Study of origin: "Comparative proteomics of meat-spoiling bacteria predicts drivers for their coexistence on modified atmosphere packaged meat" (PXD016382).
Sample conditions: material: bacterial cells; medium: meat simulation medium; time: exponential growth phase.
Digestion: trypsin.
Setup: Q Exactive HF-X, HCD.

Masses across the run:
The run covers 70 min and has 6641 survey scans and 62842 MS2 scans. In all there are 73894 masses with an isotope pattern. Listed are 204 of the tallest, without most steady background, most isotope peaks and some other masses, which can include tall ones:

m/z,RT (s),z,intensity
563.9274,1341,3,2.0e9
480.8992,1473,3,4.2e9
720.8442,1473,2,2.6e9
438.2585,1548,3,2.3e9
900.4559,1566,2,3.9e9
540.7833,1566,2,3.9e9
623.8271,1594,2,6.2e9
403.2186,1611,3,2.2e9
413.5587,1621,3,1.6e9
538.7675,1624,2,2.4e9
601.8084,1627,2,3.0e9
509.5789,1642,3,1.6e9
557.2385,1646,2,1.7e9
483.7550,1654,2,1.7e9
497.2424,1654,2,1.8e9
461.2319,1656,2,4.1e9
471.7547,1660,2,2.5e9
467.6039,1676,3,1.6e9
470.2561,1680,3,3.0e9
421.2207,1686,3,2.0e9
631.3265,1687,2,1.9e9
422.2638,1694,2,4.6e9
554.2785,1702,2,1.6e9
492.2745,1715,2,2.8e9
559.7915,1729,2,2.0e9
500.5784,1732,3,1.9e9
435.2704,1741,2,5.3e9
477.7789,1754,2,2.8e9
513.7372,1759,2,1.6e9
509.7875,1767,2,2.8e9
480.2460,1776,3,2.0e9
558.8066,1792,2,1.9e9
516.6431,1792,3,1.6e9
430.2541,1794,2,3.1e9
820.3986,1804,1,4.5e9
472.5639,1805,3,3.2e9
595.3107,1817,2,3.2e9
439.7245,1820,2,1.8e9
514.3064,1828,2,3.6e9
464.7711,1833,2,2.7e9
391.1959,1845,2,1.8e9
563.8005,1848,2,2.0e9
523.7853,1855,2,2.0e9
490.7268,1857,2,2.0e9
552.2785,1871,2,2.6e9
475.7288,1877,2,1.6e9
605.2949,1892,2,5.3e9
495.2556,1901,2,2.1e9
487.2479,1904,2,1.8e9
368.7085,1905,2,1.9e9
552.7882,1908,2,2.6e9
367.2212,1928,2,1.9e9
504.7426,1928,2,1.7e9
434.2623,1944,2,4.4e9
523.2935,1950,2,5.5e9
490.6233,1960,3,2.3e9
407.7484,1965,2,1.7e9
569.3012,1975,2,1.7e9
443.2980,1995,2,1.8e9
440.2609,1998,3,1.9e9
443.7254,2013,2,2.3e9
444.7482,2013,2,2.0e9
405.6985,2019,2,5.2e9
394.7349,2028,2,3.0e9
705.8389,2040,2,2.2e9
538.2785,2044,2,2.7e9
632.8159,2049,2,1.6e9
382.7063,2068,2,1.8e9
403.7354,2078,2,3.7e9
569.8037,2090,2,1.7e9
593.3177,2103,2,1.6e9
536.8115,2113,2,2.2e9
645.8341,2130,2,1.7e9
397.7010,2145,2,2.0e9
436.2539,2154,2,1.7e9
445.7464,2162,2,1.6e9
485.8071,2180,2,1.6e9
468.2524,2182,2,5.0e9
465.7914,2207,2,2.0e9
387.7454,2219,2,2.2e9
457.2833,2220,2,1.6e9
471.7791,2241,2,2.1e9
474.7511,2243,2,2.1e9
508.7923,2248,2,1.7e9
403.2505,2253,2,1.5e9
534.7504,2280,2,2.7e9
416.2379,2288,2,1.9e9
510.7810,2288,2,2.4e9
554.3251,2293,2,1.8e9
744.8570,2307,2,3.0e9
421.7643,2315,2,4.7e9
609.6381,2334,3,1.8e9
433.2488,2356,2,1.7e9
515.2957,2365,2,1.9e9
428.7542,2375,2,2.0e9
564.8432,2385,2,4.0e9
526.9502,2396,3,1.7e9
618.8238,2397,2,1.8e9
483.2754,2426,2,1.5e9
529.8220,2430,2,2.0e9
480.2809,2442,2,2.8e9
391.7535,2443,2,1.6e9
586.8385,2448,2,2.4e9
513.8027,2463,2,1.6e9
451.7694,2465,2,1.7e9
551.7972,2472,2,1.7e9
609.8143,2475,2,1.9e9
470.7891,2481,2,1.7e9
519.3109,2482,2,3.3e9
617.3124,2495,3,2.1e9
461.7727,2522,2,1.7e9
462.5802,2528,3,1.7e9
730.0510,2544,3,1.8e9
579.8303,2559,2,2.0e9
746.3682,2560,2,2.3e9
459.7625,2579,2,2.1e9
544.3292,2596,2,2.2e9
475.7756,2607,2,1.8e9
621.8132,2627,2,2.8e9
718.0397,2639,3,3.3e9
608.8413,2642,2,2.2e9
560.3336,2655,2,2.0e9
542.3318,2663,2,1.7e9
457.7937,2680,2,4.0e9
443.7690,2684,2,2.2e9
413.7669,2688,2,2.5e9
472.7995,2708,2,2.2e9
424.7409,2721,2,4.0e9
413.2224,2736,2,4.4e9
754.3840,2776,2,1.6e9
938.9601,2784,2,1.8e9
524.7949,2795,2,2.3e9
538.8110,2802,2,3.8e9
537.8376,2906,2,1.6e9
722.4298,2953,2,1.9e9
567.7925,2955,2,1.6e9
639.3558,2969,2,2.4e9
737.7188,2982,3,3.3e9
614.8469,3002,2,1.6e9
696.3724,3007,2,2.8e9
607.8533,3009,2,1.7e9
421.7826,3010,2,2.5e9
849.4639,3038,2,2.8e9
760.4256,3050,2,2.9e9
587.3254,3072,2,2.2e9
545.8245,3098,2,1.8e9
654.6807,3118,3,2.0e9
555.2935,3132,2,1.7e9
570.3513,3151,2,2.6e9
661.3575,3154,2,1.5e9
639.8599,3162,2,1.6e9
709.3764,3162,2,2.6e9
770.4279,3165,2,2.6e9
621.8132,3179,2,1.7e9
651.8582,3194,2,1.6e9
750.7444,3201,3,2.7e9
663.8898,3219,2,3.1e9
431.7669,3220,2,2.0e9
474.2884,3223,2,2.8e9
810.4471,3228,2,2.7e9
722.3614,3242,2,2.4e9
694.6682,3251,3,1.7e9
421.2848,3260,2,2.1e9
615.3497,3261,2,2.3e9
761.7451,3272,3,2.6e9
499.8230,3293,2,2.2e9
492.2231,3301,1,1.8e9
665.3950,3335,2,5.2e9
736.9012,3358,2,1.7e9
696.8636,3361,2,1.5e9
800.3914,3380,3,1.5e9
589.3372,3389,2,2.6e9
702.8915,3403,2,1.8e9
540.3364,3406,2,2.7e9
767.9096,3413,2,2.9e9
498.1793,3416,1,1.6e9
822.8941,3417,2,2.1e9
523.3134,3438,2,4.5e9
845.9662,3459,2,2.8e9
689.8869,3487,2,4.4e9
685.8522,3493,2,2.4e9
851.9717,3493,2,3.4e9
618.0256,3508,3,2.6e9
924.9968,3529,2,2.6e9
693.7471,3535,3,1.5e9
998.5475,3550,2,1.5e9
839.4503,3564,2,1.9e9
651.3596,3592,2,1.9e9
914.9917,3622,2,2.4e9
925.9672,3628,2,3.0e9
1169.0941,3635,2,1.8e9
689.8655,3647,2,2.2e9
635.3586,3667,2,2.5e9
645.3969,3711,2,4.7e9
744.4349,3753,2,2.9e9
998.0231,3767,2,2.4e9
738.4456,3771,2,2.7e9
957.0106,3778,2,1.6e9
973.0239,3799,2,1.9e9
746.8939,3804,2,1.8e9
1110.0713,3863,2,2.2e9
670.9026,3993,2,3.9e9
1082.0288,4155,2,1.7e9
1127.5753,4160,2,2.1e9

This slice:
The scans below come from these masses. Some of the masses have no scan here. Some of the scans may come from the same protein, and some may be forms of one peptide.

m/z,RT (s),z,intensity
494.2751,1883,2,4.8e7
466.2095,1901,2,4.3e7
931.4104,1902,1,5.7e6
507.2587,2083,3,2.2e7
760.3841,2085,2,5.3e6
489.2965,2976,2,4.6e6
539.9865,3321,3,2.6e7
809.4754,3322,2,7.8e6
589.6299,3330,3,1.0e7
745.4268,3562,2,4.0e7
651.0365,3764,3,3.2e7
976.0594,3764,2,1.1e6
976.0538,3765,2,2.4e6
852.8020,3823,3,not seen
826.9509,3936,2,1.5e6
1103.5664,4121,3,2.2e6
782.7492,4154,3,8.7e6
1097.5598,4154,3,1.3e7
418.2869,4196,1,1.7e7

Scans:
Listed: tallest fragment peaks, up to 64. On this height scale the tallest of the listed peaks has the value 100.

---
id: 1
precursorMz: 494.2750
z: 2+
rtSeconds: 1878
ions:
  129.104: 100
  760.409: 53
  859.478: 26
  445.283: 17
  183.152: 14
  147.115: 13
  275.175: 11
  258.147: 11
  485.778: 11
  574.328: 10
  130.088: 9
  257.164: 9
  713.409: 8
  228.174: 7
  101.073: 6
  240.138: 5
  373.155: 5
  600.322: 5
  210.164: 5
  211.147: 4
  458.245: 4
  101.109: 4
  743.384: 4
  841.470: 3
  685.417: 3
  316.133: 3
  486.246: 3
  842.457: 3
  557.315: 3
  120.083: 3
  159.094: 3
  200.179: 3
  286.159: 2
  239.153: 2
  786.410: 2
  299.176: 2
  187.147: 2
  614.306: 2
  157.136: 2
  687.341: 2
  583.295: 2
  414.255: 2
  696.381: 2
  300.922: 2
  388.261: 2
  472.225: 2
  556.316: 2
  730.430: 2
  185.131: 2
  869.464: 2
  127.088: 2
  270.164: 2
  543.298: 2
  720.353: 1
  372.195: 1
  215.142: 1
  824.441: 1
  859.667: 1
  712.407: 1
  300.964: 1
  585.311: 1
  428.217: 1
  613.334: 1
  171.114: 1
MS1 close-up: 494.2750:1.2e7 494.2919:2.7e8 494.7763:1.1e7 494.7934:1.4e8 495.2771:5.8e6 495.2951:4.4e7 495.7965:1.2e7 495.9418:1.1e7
Best match: AGFVIHSEK
Match probability: 0.60
From: M24 family metallopeptidase (RAK27_07150, A0AAW9JS46), if the peptide is right
Peak labels: y1 at 147.12, y5 at 613.33, y6 at 712.41, y7 at 859.48, y1-NH3 at 130.09, y2-H2O at 258.15, y7-H2O at 841.47, y7-NH3 at 842.46, a2 at 101.07, immonium F at 120.08

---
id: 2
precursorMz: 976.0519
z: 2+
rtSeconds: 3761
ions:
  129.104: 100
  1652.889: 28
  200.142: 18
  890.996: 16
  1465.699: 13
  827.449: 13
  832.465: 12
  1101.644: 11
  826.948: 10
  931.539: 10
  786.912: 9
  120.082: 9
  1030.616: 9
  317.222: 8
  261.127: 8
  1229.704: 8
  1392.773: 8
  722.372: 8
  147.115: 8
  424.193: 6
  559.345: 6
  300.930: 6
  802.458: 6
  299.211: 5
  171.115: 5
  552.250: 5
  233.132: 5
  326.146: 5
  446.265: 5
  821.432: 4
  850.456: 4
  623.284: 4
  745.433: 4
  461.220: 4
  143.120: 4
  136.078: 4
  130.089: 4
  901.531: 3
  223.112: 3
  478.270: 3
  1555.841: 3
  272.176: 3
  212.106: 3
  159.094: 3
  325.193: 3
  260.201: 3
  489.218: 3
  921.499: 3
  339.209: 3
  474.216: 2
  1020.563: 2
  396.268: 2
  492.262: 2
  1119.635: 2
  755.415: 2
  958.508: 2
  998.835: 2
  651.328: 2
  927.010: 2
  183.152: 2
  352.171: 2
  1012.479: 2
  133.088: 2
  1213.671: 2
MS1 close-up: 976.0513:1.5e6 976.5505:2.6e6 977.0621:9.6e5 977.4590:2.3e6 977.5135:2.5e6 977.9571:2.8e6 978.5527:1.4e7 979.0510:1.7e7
Best match: VAKPYYQAVVSWLEGIK
Match probability: 0.99
From: M24 family metallopeptidase (RAK27_07150, A0AAW9JS46)
Peak labels: y1 at 147.12, y2 at 260.20, y3 at 317.22, y4 at 446.27, y6 at 745.43, y7 at 832.47, y8 at 931.54, y10 at 1101.64, y11 at 1229.70, y12 at 1392.77, y13 at 1555.84, y14 at 1652.89, y14 2+ at 826.95, y15 2+ at 891.00, b2 at 171.12, b3 at 299.21, b4 at 396.27, b7 at 850.46, b8 at 921.50, b9 at 1020.56, b10 at 1119.64, y1-H2O at 129.10, y1-NH3 at 130.09, a2 at 143.12, internal PYY at 424.19, internal PYYQ at 552.25, immonium Y at 136.08, immonium W at 159.09, y14 2+ isotope at 827.45

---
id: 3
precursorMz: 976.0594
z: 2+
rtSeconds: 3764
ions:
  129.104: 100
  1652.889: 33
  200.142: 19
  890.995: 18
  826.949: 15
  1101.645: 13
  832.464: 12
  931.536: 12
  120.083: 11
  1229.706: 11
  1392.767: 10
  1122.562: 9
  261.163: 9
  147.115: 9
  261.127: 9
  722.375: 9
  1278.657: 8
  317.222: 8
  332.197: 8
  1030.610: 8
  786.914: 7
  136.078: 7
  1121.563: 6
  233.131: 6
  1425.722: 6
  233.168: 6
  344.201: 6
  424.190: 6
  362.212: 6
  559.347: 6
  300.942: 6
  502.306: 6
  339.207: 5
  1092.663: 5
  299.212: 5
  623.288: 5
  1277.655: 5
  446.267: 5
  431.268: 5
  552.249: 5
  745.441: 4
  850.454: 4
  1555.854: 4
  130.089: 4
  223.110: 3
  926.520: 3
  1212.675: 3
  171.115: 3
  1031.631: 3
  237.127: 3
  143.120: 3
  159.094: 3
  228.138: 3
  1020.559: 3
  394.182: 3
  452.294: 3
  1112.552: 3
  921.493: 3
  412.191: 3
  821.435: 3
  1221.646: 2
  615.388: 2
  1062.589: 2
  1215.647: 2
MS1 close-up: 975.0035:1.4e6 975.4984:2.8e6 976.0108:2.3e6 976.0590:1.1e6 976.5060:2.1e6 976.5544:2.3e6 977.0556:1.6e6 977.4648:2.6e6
The same precursor as scan 2 and at about the same time. Shared peaks include scan 2's y7, y8, y10, y11, y12, y14, y14 2+ and y15 2+.
Best match: VAKPYYQAVVSWLEGIK
Match probability: 0.90
From: M24 family metallopeptidase (RAK27_07150, A0AAW9JS46)
Peak labels: y1 at 147.12, y3 at 317.22, y4 at 446.27, y5 at 559.35, y6 at 745.44, y7 at 832.46, y8 at 931.54, y9 at 1030.61, y10 at 1101.65, y11 at 1229.71, y12 at 1392.77, y14 at 1652.89, y14 2+ at 826.95, y15 2+ at 891.00, y16 2+ at 926.52, b2 at 171.12, b3 at 299.21, b7 at 850.45, b8 at 921.49, b9 at 1020.56, y1-H2O at 129.10, y1-NH3 at 130.09, y11-NH3 at 1212.68, a2 at 143.12, internal AK at 200.14, internal PY-CO at 233.13, internal PY at 261.13, internal PYY at 424.19, internal PYYQ at 552.25, internal PYYQA at 623.29, immonium Y at 136.08, immonium W at 159.09

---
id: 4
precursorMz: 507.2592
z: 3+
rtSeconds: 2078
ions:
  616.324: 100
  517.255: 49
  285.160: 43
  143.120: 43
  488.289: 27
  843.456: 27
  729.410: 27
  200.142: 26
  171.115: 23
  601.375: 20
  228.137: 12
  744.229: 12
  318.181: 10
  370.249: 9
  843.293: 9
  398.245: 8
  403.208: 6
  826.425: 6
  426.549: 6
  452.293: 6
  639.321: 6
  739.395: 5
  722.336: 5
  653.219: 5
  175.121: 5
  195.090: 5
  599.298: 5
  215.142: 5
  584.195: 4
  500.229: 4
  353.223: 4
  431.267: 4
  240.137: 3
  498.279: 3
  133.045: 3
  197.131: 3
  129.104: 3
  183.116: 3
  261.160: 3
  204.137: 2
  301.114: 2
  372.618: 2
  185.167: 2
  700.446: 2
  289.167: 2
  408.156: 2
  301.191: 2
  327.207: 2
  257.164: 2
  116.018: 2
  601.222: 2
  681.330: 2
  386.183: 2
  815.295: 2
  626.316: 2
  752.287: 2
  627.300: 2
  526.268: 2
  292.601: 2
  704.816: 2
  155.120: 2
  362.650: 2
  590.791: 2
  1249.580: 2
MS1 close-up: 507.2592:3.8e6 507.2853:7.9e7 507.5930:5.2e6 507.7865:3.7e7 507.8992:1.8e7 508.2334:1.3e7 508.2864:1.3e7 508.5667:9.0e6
Best match: ELPENQKDYLDR
Match probability: 0.90
From: M24 family metallopeptidase (RAK27_07150, A0AAW9JS46)
Peak labels: y1 at 175.12, y5 at 681.33, y8 2+ at 526.27, y9 2+ at 590.79, y10 2+ at 639.32, y10 3+ at 426.55, a2 at 215.14
Looks chimeric with: GLNIVNNNR, 2+, precursor 507.28. Ions: b2 at 171.12, b3 at 285.16, y2 at 289.17, b4 at 398.25, y3 at 403.21, y4 at 517.26, y5 at 616.32, y6 at 729.41, y7 at 843.46

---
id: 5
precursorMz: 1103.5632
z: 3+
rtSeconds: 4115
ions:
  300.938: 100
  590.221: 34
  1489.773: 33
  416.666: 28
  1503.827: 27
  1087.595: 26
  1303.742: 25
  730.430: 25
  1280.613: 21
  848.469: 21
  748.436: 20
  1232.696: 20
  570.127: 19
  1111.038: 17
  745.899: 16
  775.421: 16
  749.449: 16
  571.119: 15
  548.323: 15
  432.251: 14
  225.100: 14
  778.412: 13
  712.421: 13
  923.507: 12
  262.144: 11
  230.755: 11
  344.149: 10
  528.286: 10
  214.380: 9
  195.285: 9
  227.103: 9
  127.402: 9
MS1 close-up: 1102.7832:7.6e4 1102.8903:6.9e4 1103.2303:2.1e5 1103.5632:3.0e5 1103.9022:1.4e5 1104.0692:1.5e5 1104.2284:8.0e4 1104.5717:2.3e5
Best match: HSPLLSLPNQPM[Oxidation]DNEQPLEDLFTELGLDK with an M+2 precursor
Match probability: 0.75
Not ruled out: HSPLLSLPNQPM[Oxidation]DN[Deamidated]EQPLEDLFTELGLDK with an M+1 precursor (prob. 0.10)
Deamidation and a 13C precursor both add about 1 Da.
From: M24 family metallopeptidase (RAK27_07150, A0AAW9JS46)
Peak labels for the first candidate: y2 at 262.14, y4 at 432.25, y7 at 775.42, y13 at 1489.77, b2 at 225.10, b5 at 548.32, b7 at 748.44, b10 at 1087.60, b7-H2O at 730.43

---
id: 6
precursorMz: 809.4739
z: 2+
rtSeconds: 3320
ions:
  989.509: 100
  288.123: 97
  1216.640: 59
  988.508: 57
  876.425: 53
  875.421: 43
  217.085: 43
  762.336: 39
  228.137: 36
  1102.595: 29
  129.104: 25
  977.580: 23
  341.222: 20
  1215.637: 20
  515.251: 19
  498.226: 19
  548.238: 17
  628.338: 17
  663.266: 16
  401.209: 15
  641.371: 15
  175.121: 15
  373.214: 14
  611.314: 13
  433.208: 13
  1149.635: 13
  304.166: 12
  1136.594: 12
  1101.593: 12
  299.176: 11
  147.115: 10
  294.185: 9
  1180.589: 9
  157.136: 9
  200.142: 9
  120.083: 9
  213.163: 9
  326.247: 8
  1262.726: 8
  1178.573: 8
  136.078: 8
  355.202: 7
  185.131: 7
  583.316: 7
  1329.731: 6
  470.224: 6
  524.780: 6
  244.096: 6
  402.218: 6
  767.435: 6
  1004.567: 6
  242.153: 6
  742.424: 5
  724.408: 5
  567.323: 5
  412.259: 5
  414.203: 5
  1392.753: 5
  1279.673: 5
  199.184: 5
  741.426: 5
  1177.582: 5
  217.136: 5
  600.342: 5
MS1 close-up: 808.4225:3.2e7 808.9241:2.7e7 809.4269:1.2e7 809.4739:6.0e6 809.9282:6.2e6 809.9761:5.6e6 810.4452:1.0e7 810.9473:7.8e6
Best match: KVQLGDPLSLTTAFK
Match probability: 0.90
From: M24 family metallopeptidase (RAK27_07150, A0AAW9JS46)
Peak labels: y1 at 147.12, y2 at 294.19, y5 at 567.32, y7 at 767.44, y9 at 977.58, y11 at 1149.64, y12 at 1262.73, b6 at 641.37, y1-H2O at 129.10, immonium F at 120.08
Looks chimeric with: TDAINILIVDDEER, 2+, precursor 808.42. Ions: y1 at 175.12, b2 at 217.09, b3 at 288.12, y2 at 304.17, b4 at 401.21, y3 at 433.21, b5 at 515.25, y4 at 548.24, b6 at 628.34, y5 at 663.27, b7 at 741.43, y6 at 762.34, y7 at 875.42, y8 at 988.51, y9 at 1101.59, y10 at 1215.64

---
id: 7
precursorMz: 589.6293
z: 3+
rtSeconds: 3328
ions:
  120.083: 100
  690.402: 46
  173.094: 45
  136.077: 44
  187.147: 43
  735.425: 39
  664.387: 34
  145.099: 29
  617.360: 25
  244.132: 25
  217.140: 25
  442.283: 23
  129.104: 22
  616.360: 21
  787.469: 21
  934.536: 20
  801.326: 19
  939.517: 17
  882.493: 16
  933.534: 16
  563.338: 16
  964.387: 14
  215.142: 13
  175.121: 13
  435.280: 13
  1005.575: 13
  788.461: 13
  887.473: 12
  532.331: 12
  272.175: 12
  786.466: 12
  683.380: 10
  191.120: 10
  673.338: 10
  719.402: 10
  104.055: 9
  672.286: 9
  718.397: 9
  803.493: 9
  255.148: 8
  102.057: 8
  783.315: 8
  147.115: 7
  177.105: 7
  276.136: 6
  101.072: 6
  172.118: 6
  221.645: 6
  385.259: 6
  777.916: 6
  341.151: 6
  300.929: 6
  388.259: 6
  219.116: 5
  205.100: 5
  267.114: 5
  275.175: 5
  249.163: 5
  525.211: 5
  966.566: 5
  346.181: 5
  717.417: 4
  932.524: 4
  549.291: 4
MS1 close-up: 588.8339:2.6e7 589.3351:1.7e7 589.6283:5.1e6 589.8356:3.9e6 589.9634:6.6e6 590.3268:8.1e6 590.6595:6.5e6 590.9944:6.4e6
Best match: EHGSNFEYLTGFIPR
Match probability: 0.99
From: M24 family metallopeptidase (RAK27_07150, A0AAW9JS46)
Peak labels: y1 at 175.12, y2 at 272.18, y3 at 385.26, y4 at 532.33, y6 at 690.40, y7 at 803.49, y8 at 966.57, b2 at 267.11, b5 at 525.21, b6 at 672.29, b7 at 801.33, b8 at 964.39, y2-NH3 at 255.15, y7-NH3 at 786.47, b7-H2O at 783.32, a1 at 102.06, immonium F at 120.08, immonium Y at 136.08
Looks chimeric with: TAAFGLPMLQK, 2+, precursor 588.83. Ions: y1 at 147.12, b2 at 173.09, b3 at 244.13, y2 at 275.18, y3 at 388.26, y5 at 616.36, y8 at 933.53

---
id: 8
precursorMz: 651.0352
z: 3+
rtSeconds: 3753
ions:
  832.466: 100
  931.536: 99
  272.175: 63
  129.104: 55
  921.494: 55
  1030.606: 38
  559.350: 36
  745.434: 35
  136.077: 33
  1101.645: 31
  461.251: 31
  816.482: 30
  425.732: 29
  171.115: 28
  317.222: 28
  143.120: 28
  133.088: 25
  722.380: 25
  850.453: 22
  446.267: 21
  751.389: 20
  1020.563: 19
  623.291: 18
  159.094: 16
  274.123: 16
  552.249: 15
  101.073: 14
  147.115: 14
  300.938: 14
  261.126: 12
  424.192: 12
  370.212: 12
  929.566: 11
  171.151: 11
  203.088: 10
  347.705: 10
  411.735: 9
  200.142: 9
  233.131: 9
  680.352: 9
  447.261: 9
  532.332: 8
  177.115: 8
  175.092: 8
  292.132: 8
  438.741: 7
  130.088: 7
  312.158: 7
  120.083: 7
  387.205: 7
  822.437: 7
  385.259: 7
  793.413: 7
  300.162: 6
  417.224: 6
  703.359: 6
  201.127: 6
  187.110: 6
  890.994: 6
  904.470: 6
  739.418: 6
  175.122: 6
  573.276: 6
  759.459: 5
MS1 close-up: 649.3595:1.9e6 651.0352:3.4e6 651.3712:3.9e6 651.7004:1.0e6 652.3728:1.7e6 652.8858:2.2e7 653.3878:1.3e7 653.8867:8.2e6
The same neutral mass as scan 2, in a different charge state and at about the same time. The peaks in common include that scan's y1, y3, y4, y6, y7, y8, y10 and y15 2+.
Best match: VAKPYYQAVVSWLEGIK
Match probability: 0.99
From: M24 family metallopeptidase (RAK27_07150, A0AAW9JS46)
Peak labels: y1 at 147.12, y3 at 317.22, y4 at 446.27, y5 at 559.35, y6 at 745.43, y7 at 832.47, y8 at 931.54, y9 at 1030.61, y10 at 1101.65, y15 2+ at 890.99, b2 at 171.12, b7 at 850.45, b7 2+ at 425.73, b8 at 921.49, b8 2+ at 461.25, b9 at 1020.56, y1-H2O at 129.10, y1-NH3 at 130.09, b8-NH3 at 904.47, a2 at 143.12, internal VS at 187.11, internal AK at 200.14, internal PY-CO at 233.13, internal PY at 261.13, internal SW at 274.12, internal YQ at 292.13, internal SWL at 387.21, internal PYY at 424.19, internal PYYQ at 552.25, internal PYYQA at 623.29, immonium Q at 101.07, immonium Y at 136.08, immonium W at 159.09

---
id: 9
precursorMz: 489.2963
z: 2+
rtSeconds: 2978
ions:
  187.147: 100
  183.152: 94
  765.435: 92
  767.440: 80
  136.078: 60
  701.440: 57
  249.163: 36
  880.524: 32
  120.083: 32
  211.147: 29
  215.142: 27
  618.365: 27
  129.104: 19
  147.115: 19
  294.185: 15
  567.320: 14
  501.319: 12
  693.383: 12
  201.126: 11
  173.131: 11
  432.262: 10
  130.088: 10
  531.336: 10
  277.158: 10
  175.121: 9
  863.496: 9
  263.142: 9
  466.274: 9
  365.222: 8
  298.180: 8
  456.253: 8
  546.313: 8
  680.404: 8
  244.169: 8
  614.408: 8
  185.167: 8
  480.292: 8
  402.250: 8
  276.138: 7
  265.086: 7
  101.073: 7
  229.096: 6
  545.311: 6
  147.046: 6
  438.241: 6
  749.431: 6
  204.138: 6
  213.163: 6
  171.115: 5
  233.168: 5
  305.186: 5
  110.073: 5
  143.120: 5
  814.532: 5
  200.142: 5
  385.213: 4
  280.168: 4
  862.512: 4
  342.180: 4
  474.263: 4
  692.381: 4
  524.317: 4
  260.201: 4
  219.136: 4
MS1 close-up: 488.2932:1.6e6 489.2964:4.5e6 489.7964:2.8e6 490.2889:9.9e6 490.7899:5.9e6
Relative to scan 6, the neutral mass is about 640.36 Da lighter. Recurring here: that scan's y1, y2, y5 and y7.
Best match: PLSLTTAFK
Match probability: 0.99
From: M24 family metallopeptidase (RAK27_07150, A0AAW9JS46)
Peak labels: y1 at 147.12, y2 at 294.19, y3 at 365.22, y4 at 466.27, y5 at 567.32, y6 at 680.40, y7 at 767.44, y8 at 880.52, b2 at 211.15, b3 at 298.18, y1-H2O at 129.10, y1-NH3 at 130.09, y2-NH3 at 277.16, y7-H2O at 749.43, y8-H2O at 862.51, y8-NH3 at 863.50, b3-H2O at 280.17, a2 at 183.15, prec-H2O 2+ at 480.29, immonium F at 120.08

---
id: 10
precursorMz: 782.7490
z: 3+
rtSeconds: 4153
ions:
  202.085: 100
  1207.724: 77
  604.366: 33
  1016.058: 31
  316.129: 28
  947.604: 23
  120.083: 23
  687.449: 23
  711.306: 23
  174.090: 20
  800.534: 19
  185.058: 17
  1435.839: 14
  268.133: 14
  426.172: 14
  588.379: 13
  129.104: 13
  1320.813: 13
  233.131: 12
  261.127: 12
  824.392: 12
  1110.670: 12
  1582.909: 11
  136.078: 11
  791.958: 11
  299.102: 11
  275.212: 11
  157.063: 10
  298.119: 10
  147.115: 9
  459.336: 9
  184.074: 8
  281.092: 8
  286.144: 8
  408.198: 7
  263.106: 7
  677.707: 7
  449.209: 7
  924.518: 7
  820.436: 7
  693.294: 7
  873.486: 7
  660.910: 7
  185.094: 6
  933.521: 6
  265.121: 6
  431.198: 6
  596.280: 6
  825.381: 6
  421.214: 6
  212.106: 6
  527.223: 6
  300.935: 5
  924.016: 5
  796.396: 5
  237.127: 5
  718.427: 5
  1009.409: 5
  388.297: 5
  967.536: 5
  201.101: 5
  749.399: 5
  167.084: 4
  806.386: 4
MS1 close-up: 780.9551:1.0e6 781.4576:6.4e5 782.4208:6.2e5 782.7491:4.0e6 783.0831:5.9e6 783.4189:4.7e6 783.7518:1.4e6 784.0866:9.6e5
Best match: NSNPSTYFDLPYFIVEALKK
Match probability: 0.99
From: M24 family metallopeptidase (RAK27_07150, A0AAW9JS46)
Peak labels: y1 at 147.12, y2 at 275.21, y3 at 388.30, y4 at 459.34, y5 at 588.38, y6 at 687.45, y7 at 800.53, y8 at 947.60, y9 at 1110.67, y10 at 1207.72, y10 2+ at 604.37, y11 at 1320.81, y11 2+ at 660.91, y12 at 1435.84, y12 2+ at 718.43, y13 at 1582.91, y13 2+ at 791.96, y14 2+ at 873.49, y15 2+ at 924.02, y16 2+ at 967.54, y17 2+ at 1016.06, y17 3+ at 677.71, b2 at 202.09, b3 at 316.13, y1-H2O at 129.10, b2-H2O at 184.07, b2-NH3 at 185.06, b3-H2O at 298.12, b3-NH3 at 299.10, b9-NH3 at 1009.41, a2 at 174.09, internal PS-H2O at 167.08, internal PS at 185.09, internal NP at 212.11, internal PY-CO at 233.13, internal TY-CO at 237.13, internal PY at 261.13, internal FD at 263.11, internal TY at 265.12, internal PST-H2O at 268.13, internal PST at 286.14, internal PYF at 408.20, internal YFD at 426.17, internal PSTY at 449.21, internal TYFD at 527.22, internal PSTYF at 596.28, internal PSTYFD at 711.31, internal PYFIVE at 749.40, immonium F at 120.08, immonium Y at 136.08, y15 2+ isotope at 924.52

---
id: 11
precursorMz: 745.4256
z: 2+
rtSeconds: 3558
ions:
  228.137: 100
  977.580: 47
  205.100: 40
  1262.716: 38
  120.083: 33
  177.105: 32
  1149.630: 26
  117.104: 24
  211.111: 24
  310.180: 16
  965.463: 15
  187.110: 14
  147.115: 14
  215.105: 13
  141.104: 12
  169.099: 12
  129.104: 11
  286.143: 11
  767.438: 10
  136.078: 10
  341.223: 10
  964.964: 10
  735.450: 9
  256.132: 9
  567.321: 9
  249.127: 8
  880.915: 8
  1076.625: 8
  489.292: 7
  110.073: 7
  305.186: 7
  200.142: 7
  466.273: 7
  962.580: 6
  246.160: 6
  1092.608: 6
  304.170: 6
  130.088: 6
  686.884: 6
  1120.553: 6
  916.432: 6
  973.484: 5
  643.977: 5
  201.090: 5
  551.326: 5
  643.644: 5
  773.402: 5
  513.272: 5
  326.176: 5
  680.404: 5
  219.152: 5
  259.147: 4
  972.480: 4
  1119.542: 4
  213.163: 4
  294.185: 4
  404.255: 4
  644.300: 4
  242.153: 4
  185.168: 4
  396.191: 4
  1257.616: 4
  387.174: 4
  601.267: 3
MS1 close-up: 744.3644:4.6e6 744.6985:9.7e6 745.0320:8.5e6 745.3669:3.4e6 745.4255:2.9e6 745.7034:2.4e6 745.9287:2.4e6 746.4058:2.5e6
Against scan 6, the neutral mass is about 128.10 Da lighter. The peaks in common include scan 6's y1, y2, y5, y7, y9, y11 and y12. Shifted by that mass: scan 6's b6 to 513.27 (b5 here).
Best match: VQLGDPLSLTTAFK
Match probability: 0.99
From: M24 family metallopeptidase (RAK27_07150, A0AAW9JS46)
Peak labels: y1 at 147.12, y2 at 294.19, y4 at 466.27, y5 at 567.32, y6 at 680.40, y7 at 767.44, y9 at 977.58, y9 2+ at 489.29, y10 at 1092.61, y11 at 1149.63, y12 at 1262.72, b2 at 228.14, b3 at 341.22, b5 at 513.27, y1-H2O at 129.10, y1-NH3 at 130.09, y13-H2O 2+ at 686.88, b2-NH3 at 211.11, a2 at 200.14, internal QL at 242.15, internal LGD at 286.14, internal DPL at 326.18, immonium F at 120.08

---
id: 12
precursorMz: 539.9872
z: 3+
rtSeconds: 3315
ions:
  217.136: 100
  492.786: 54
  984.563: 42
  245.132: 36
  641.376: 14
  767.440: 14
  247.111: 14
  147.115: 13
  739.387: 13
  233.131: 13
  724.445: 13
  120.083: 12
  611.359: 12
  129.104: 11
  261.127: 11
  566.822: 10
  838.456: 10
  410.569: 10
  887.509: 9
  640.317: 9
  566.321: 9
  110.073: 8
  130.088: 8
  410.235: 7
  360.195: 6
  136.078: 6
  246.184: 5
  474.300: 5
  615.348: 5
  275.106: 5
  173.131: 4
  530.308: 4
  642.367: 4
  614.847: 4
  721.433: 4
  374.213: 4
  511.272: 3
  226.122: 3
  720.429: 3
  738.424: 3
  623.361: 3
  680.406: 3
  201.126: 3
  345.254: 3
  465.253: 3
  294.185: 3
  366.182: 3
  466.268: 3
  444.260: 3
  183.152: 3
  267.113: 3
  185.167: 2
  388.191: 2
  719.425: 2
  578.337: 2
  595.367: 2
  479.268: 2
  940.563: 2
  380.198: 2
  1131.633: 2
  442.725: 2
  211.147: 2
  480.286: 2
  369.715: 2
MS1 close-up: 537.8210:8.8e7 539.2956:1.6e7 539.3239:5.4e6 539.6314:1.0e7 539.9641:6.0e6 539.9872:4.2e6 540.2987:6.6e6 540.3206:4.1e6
Same neutral mass as scan 6, in a different charge state and at about the same time. Shared peaks include scan 6's b6, y1, y2 and y7.
Best match: KVQLGDPLSLTTAFK
Match probability: 0.90
From: M24 family metallopeptidase (RAK27_07150, A0AAW9JS46)
Peak labels: y1 at 147.12, y2 at 294.19, y4 at 466.27, y6 at 680.41, y7 at 767.44, b6 at 641.38, b7 at 738.42, b7 2+ at 369.72, y1-H2O at 129.10, y1-NH3 at 130.09, y9-H2O 2+ at 480.29, b2-NH3 at 211.15, b6-H2O at 623.36, immonium F at 120.08

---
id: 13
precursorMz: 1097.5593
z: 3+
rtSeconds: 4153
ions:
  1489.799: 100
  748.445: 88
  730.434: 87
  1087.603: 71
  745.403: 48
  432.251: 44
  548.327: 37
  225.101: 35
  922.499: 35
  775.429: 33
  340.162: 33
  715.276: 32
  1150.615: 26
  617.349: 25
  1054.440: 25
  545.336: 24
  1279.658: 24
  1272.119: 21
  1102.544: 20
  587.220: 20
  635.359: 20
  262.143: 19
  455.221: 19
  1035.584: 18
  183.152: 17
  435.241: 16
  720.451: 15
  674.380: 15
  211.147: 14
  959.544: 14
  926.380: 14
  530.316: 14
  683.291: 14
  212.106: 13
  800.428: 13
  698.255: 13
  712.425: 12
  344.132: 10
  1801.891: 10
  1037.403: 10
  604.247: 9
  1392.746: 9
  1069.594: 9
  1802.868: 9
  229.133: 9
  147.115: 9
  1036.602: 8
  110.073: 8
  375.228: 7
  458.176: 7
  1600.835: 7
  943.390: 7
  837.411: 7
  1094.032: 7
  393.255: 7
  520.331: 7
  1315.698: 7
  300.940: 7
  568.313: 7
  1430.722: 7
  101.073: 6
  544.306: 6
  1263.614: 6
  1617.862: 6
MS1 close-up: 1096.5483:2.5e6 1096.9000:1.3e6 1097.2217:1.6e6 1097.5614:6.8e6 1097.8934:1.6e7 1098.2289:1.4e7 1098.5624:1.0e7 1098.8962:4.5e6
Best match: HSPLLSLPNQPMDNEQPLEDLFTELGLDK
Match probability: 0.99
From: M24 family metallopeptidase (RAK27_07150, A0AAW9JS46)
Peak labels: y1 at 147.12, y2 at 262.14, y3 at 375.23, y4 at 432.25, y5 at 545.34, y6 at 674.38, y7 at 775.43, y8 at 922.50, y9 at 1035.58, y10 at 1150.62, y11 at 1279.66, y12 at 1392.75, y13 at 1489.80, y13 2+ at 745.40, y14 at 1617.86, y19 2+ at 1102.54, y22 2+ at 1272.12, b2 at 225.10, b4 at 435.24, b5 at 548.33, b6 at 635.36, b7 at 748.45, b9 at 959.54, b10 at 1087.60, b10 2+ at 544.31, b12 at 1315.70, b13 at 1430.72, b15 2+ at 837.41, b16 at 1801.89, y14-NH3 at 1600.84, y14-H2O 2+ at 800.43, y19-NH3 2+ at 1094.03, y22-NH3 2+ at 1263.61, b5-H2O at 530.32, b6-H2O at 617.35, b7-H2O at 730.43, b10-H2O at 1069.59, a5 at 520.33, a7 at 720.45, internal PL-CO at 183.15, internal PL at 211.15, internal PN at 212.11, internal PMD at 344.13, internal PLED at 455.22, internal PMDN at 458.18, internal PMDNE at 587.22, internal PNQPMD at 683.29, internal PMDNEQ at 715.28, immonium Q at 101.07, immonium H at 110.07

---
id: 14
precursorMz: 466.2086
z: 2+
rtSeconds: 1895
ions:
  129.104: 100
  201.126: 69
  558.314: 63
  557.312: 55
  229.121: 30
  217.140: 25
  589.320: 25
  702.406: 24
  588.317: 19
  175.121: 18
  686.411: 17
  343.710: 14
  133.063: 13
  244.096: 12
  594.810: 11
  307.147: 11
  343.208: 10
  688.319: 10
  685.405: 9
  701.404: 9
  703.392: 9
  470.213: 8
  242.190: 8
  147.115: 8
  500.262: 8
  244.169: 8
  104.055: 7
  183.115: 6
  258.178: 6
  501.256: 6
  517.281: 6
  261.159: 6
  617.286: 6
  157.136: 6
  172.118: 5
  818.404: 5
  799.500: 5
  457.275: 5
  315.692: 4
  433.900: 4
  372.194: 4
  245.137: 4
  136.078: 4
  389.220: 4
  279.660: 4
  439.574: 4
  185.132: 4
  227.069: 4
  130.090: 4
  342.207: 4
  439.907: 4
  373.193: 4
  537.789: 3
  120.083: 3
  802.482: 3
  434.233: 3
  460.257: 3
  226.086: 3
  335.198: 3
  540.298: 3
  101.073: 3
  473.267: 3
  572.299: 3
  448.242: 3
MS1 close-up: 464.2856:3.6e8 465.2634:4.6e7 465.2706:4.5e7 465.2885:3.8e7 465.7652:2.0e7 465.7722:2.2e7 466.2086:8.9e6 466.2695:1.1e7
Best match: DQAFYC[Carbamidomethyl]K
Match probability: 0.90
From: M24 family metallopeptidase (RAK27_07150, A0AAW9JS46)
Peak labels: y1 at 147.12, y2 at 307.15, y3 at 470.21, y4 at 617.29, y5 at 688.32, b2 at 244.10, y1-H2O at 129.10, y1-NH3 at 130.09, b2-H2O at 226.09, b2-NH3 at 227.07, immonium Q at 101.07, immonium F at 120.08, immonium Y at 136.08

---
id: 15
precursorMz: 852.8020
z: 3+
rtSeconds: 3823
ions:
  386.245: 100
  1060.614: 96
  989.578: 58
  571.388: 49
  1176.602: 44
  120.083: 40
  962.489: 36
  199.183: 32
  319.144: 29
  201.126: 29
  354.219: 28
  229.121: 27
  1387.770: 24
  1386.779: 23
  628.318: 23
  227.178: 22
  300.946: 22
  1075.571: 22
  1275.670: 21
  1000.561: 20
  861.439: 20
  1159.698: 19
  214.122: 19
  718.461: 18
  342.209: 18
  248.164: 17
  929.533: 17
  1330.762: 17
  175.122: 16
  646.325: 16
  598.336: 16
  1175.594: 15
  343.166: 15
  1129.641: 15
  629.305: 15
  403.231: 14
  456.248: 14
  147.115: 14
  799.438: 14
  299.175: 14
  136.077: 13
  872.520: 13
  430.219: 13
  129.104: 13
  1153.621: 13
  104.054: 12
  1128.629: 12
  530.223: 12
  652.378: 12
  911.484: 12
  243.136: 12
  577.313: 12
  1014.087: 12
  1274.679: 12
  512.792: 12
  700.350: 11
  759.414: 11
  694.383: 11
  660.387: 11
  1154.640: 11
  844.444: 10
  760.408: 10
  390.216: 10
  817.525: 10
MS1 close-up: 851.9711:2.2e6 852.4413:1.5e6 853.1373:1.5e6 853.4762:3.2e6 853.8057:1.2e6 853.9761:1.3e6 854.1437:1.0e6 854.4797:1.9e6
Best match: VNEPVLFSNVAPTLLTDETIVER
Match probability: 0.90
From: M24 family metallopeptidase (RAK27_07150, A0AAW9JS46)
Peak labels: y1 at 175.12, y3 at 403.23, y7 at 861.44, y8 at 962.49, y9 at 1075.57, y12 at 1386.78, b2 at 214.12, b3 at 343.17, b6 at 652.38, b7 at 799.44, y18-H2O 2+ at 1000.56, b11-NH3 at 1153.62, immonium F at 120.08
Looks chimeric with: EVFGNVAGDVFPLLTK, 2+, precursor 853.48. Ions: y1 at 147.12, b2 at 229.12, y2 at 248.16, y5 at 571.39, b6 at 646.33, y6 at 718.46, y7 at 817.53, y9 at 989.58, y10 at 1060.61

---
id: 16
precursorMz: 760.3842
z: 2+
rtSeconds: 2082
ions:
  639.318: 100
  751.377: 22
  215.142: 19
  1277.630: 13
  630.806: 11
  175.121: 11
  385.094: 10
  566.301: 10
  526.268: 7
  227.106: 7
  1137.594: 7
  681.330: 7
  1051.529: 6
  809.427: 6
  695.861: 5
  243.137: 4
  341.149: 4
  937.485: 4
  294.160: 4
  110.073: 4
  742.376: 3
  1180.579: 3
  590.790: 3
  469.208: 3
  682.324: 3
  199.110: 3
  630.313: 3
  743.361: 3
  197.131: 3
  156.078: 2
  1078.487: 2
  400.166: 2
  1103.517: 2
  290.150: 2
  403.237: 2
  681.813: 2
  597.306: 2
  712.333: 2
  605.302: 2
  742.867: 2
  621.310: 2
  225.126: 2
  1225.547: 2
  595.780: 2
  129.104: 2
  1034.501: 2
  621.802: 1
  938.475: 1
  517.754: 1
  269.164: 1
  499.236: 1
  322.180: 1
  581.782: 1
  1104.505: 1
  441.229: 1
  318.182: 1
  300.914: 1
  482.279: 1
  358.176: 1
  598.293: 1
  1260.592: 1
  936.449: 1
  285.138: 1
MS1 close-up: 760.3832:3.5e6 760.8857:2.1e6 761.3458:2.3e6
The same neutral mass as scan 4, in a different charge state and at about the same time. The peaks in common include scan 4's y1, y5, y8 2+, y9 2+ and y10 2+.
Best match: ELPENQKDYLDR
Match probability: 0.99
From: M24 family metallopeptidase (RAK27_07150, A0AAW9JS46)
Peak labels: y1 at 175.12, y2 at 290.15, y3 at 403.24, y4 at 566.30, y5 at 681.33, y6 at 809.43, y7 at 937.49, y8 at 1051.53, y8 2+ at 526.27, y9 at 1180.58, y9 2+ at 590.79, y10 at 1277.63, y10 2+ at 639.32, y11 2+ at 695.86, b2 at 243.14, y8-NH3 at 1034.50, y8-NH3 2+ at 517.75, y9-H2O 2+ at 581.78, y10-NH3 at 1260.59, y10-H2O 2+ at 630.31, y10-NH3 2+ at 630.81, b2-H2O at 225.13, b3-H2O at 322.18, b8-H2O at 936.45, a2 at 215.14, prec-H2O 2+ at 751.38, internal PE-CO at 199.11, internal PE at 227.11, internal PEN at 341.15, internal PENQ at 469.21, internal PENQK at 597.31, internal PENQKD at 712.33

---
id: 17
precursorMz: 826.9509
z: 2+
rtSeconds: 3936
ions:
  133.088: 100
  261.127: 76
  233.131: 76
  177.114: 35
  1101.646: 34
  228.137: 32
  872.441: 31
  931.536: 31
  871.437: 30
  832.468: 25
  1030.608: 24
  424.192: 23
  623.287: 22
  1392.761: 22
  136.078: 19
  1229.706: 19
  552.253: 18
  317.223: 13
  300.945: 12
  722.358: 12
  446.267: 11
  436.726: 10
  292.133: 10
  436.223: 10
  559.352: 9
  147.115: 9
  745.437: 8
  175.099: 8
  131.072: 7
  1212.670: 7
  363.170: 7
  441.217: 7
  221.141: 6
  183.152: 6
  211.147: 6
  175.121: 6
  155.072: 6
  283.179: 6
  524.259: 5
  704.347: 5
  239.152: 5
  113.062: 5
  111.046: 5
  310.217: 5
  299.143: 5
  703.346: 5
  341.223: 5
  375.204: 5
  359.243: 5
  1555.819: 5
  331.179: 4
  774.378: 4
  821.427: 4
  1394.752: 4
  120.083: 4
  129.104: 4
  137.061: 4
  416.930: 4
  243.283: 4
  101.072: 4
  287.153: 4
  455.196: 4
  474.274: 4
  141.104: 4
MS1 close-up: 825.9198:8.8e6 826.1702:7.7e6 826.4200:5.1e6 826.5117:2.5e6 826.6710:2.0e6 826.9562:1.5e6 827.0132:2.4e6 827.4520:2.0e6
Against scan 8, the neutral mass is about 298.20 Da lighter. The peaks in common include that scan's y3, y4, y5, y6, y7, y8, y9 and y10. Moved by the same mass: that scan's b7 to 552.25 (b4 here), b8 to 623.29 (b5 here), b9 to 722.36 (b6 here).
Best match: PYYQAVVSWLEGIK
Match probability: 0.99
From: M24 family metallopeptidase (RAK27_07150, A0AAW9JS46)
Peak labels: y1 at 147.12, y3 at 317.22, y4 at 446.27, y5 at 559.35, y6 at 745.44, y7 at 832.47, y8 at 931.54, y9 at 1030.61, y10 at 1101.65, y11 at 1229.71, y12 at 1392.76, b2 at 261.13, b3 at 424.19, b4 at 552.25, b5 at 623.29, b6 at 722.36, b7 at 821.43, y1-H2O at 129.10, y11-NH3 at 1212.67, b6-H2O at 704.35, a2 at 233.13, a4 at 524.26, internal YQ at 292.13, internal YQA at 363.17, internal YYQ at 455.20, immonium Q at 101.07, immonium Y at 136.08

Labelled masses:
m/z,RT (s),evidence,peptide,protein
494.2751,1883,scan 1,AGFVIHSEK (uncertain),"M24 family metallopeptidase (A0AAW9JS46), if the peptide is right"
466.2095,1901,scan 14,DQAFYC[Carbamidomethyl]K,M24 family metallopeptidase (A0AAW9JS46)
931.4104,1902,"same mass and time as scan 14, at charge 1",DQAFYC[Carbamidomethyl]K,M24 family metallopeptidase (A0AAW9JS46)
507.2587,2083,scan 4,ELPENQKDYLDR,M24 family metallopeptidase (A0AAW9JS46)
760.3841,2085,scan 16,ELPENQKDYLDR,M24 family metallopeptidase (A0AAW9JS46)
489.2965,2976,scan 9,PLSLTTAFK,M24 family metallopeptidase (A0AAW9JS46)
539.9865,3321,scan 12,KVQLGDPLSLTTAFK,M24 family metallopeptidase (A0AAW9JS46)
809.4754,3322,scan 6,KVQLGDPLSLTTAFK,M24 family metallopeptidase (A0AAW9JS46)
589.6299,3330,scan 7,EHGSNFEYLTGFIPR,M24 family metallopeptidase (A0AAW9JS46)
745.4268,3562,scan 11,VQLGDPLSLTTAFK,M24 family metallopeptidase (A0AAW9JS46)
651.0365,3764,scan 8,VAKPYYQAVVSWLEGIK,M24 family metallopeptidase (A0AAW9JS46)
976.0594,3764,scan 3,VAKPYYQAVVSWLEGIK,M24 family metallopeptidase (A0AAW9JS46)
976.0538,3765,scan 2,VAKPYYQAVVSWLEGIK,M24 family metallopeptidase (A0AAW9JS46)
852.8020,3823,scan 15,VNEPVLFSNVAPTLLTDETIVER,M24 family metallopeptidase (A0AAW9JS46)
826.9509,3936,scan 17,PYYQAVVSWLEGIK,M24 family metallopeptidase (A0AAW9JS46)
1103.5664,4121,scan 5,HSPLLSLPNQPM[Oxidation]DNEQPLEDLFTELGLDK with an M+2 precursor (uncertain),M24 family metallopeptidase (A0AAW9JS46)
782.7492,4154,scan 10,NSNPSTYFDLPYFIVEALKK,M24 family metallopeptidase (A0AAW9JS46)
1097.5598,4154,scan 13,HSPLLSLPNQPMDNEQPLEDLFTELGLDK,M24 family metallopeptidase (A0AAW9JS46)
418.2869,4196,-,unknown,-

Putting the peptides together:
- Scans 2, 3, 4, 5, 6, 7, 8, 9, 10, 11, 12, 13, 14, 15, 16 and 17: 11 peptides of M24 family metallopeptidase (RAK27_07150, A0AAW9JS46). These scans cover residues 12-34, 57-71, 108-136, 152-171, 266-280, 296-324 and 458-464 of its 464 residues. Scan 1 may belong here too.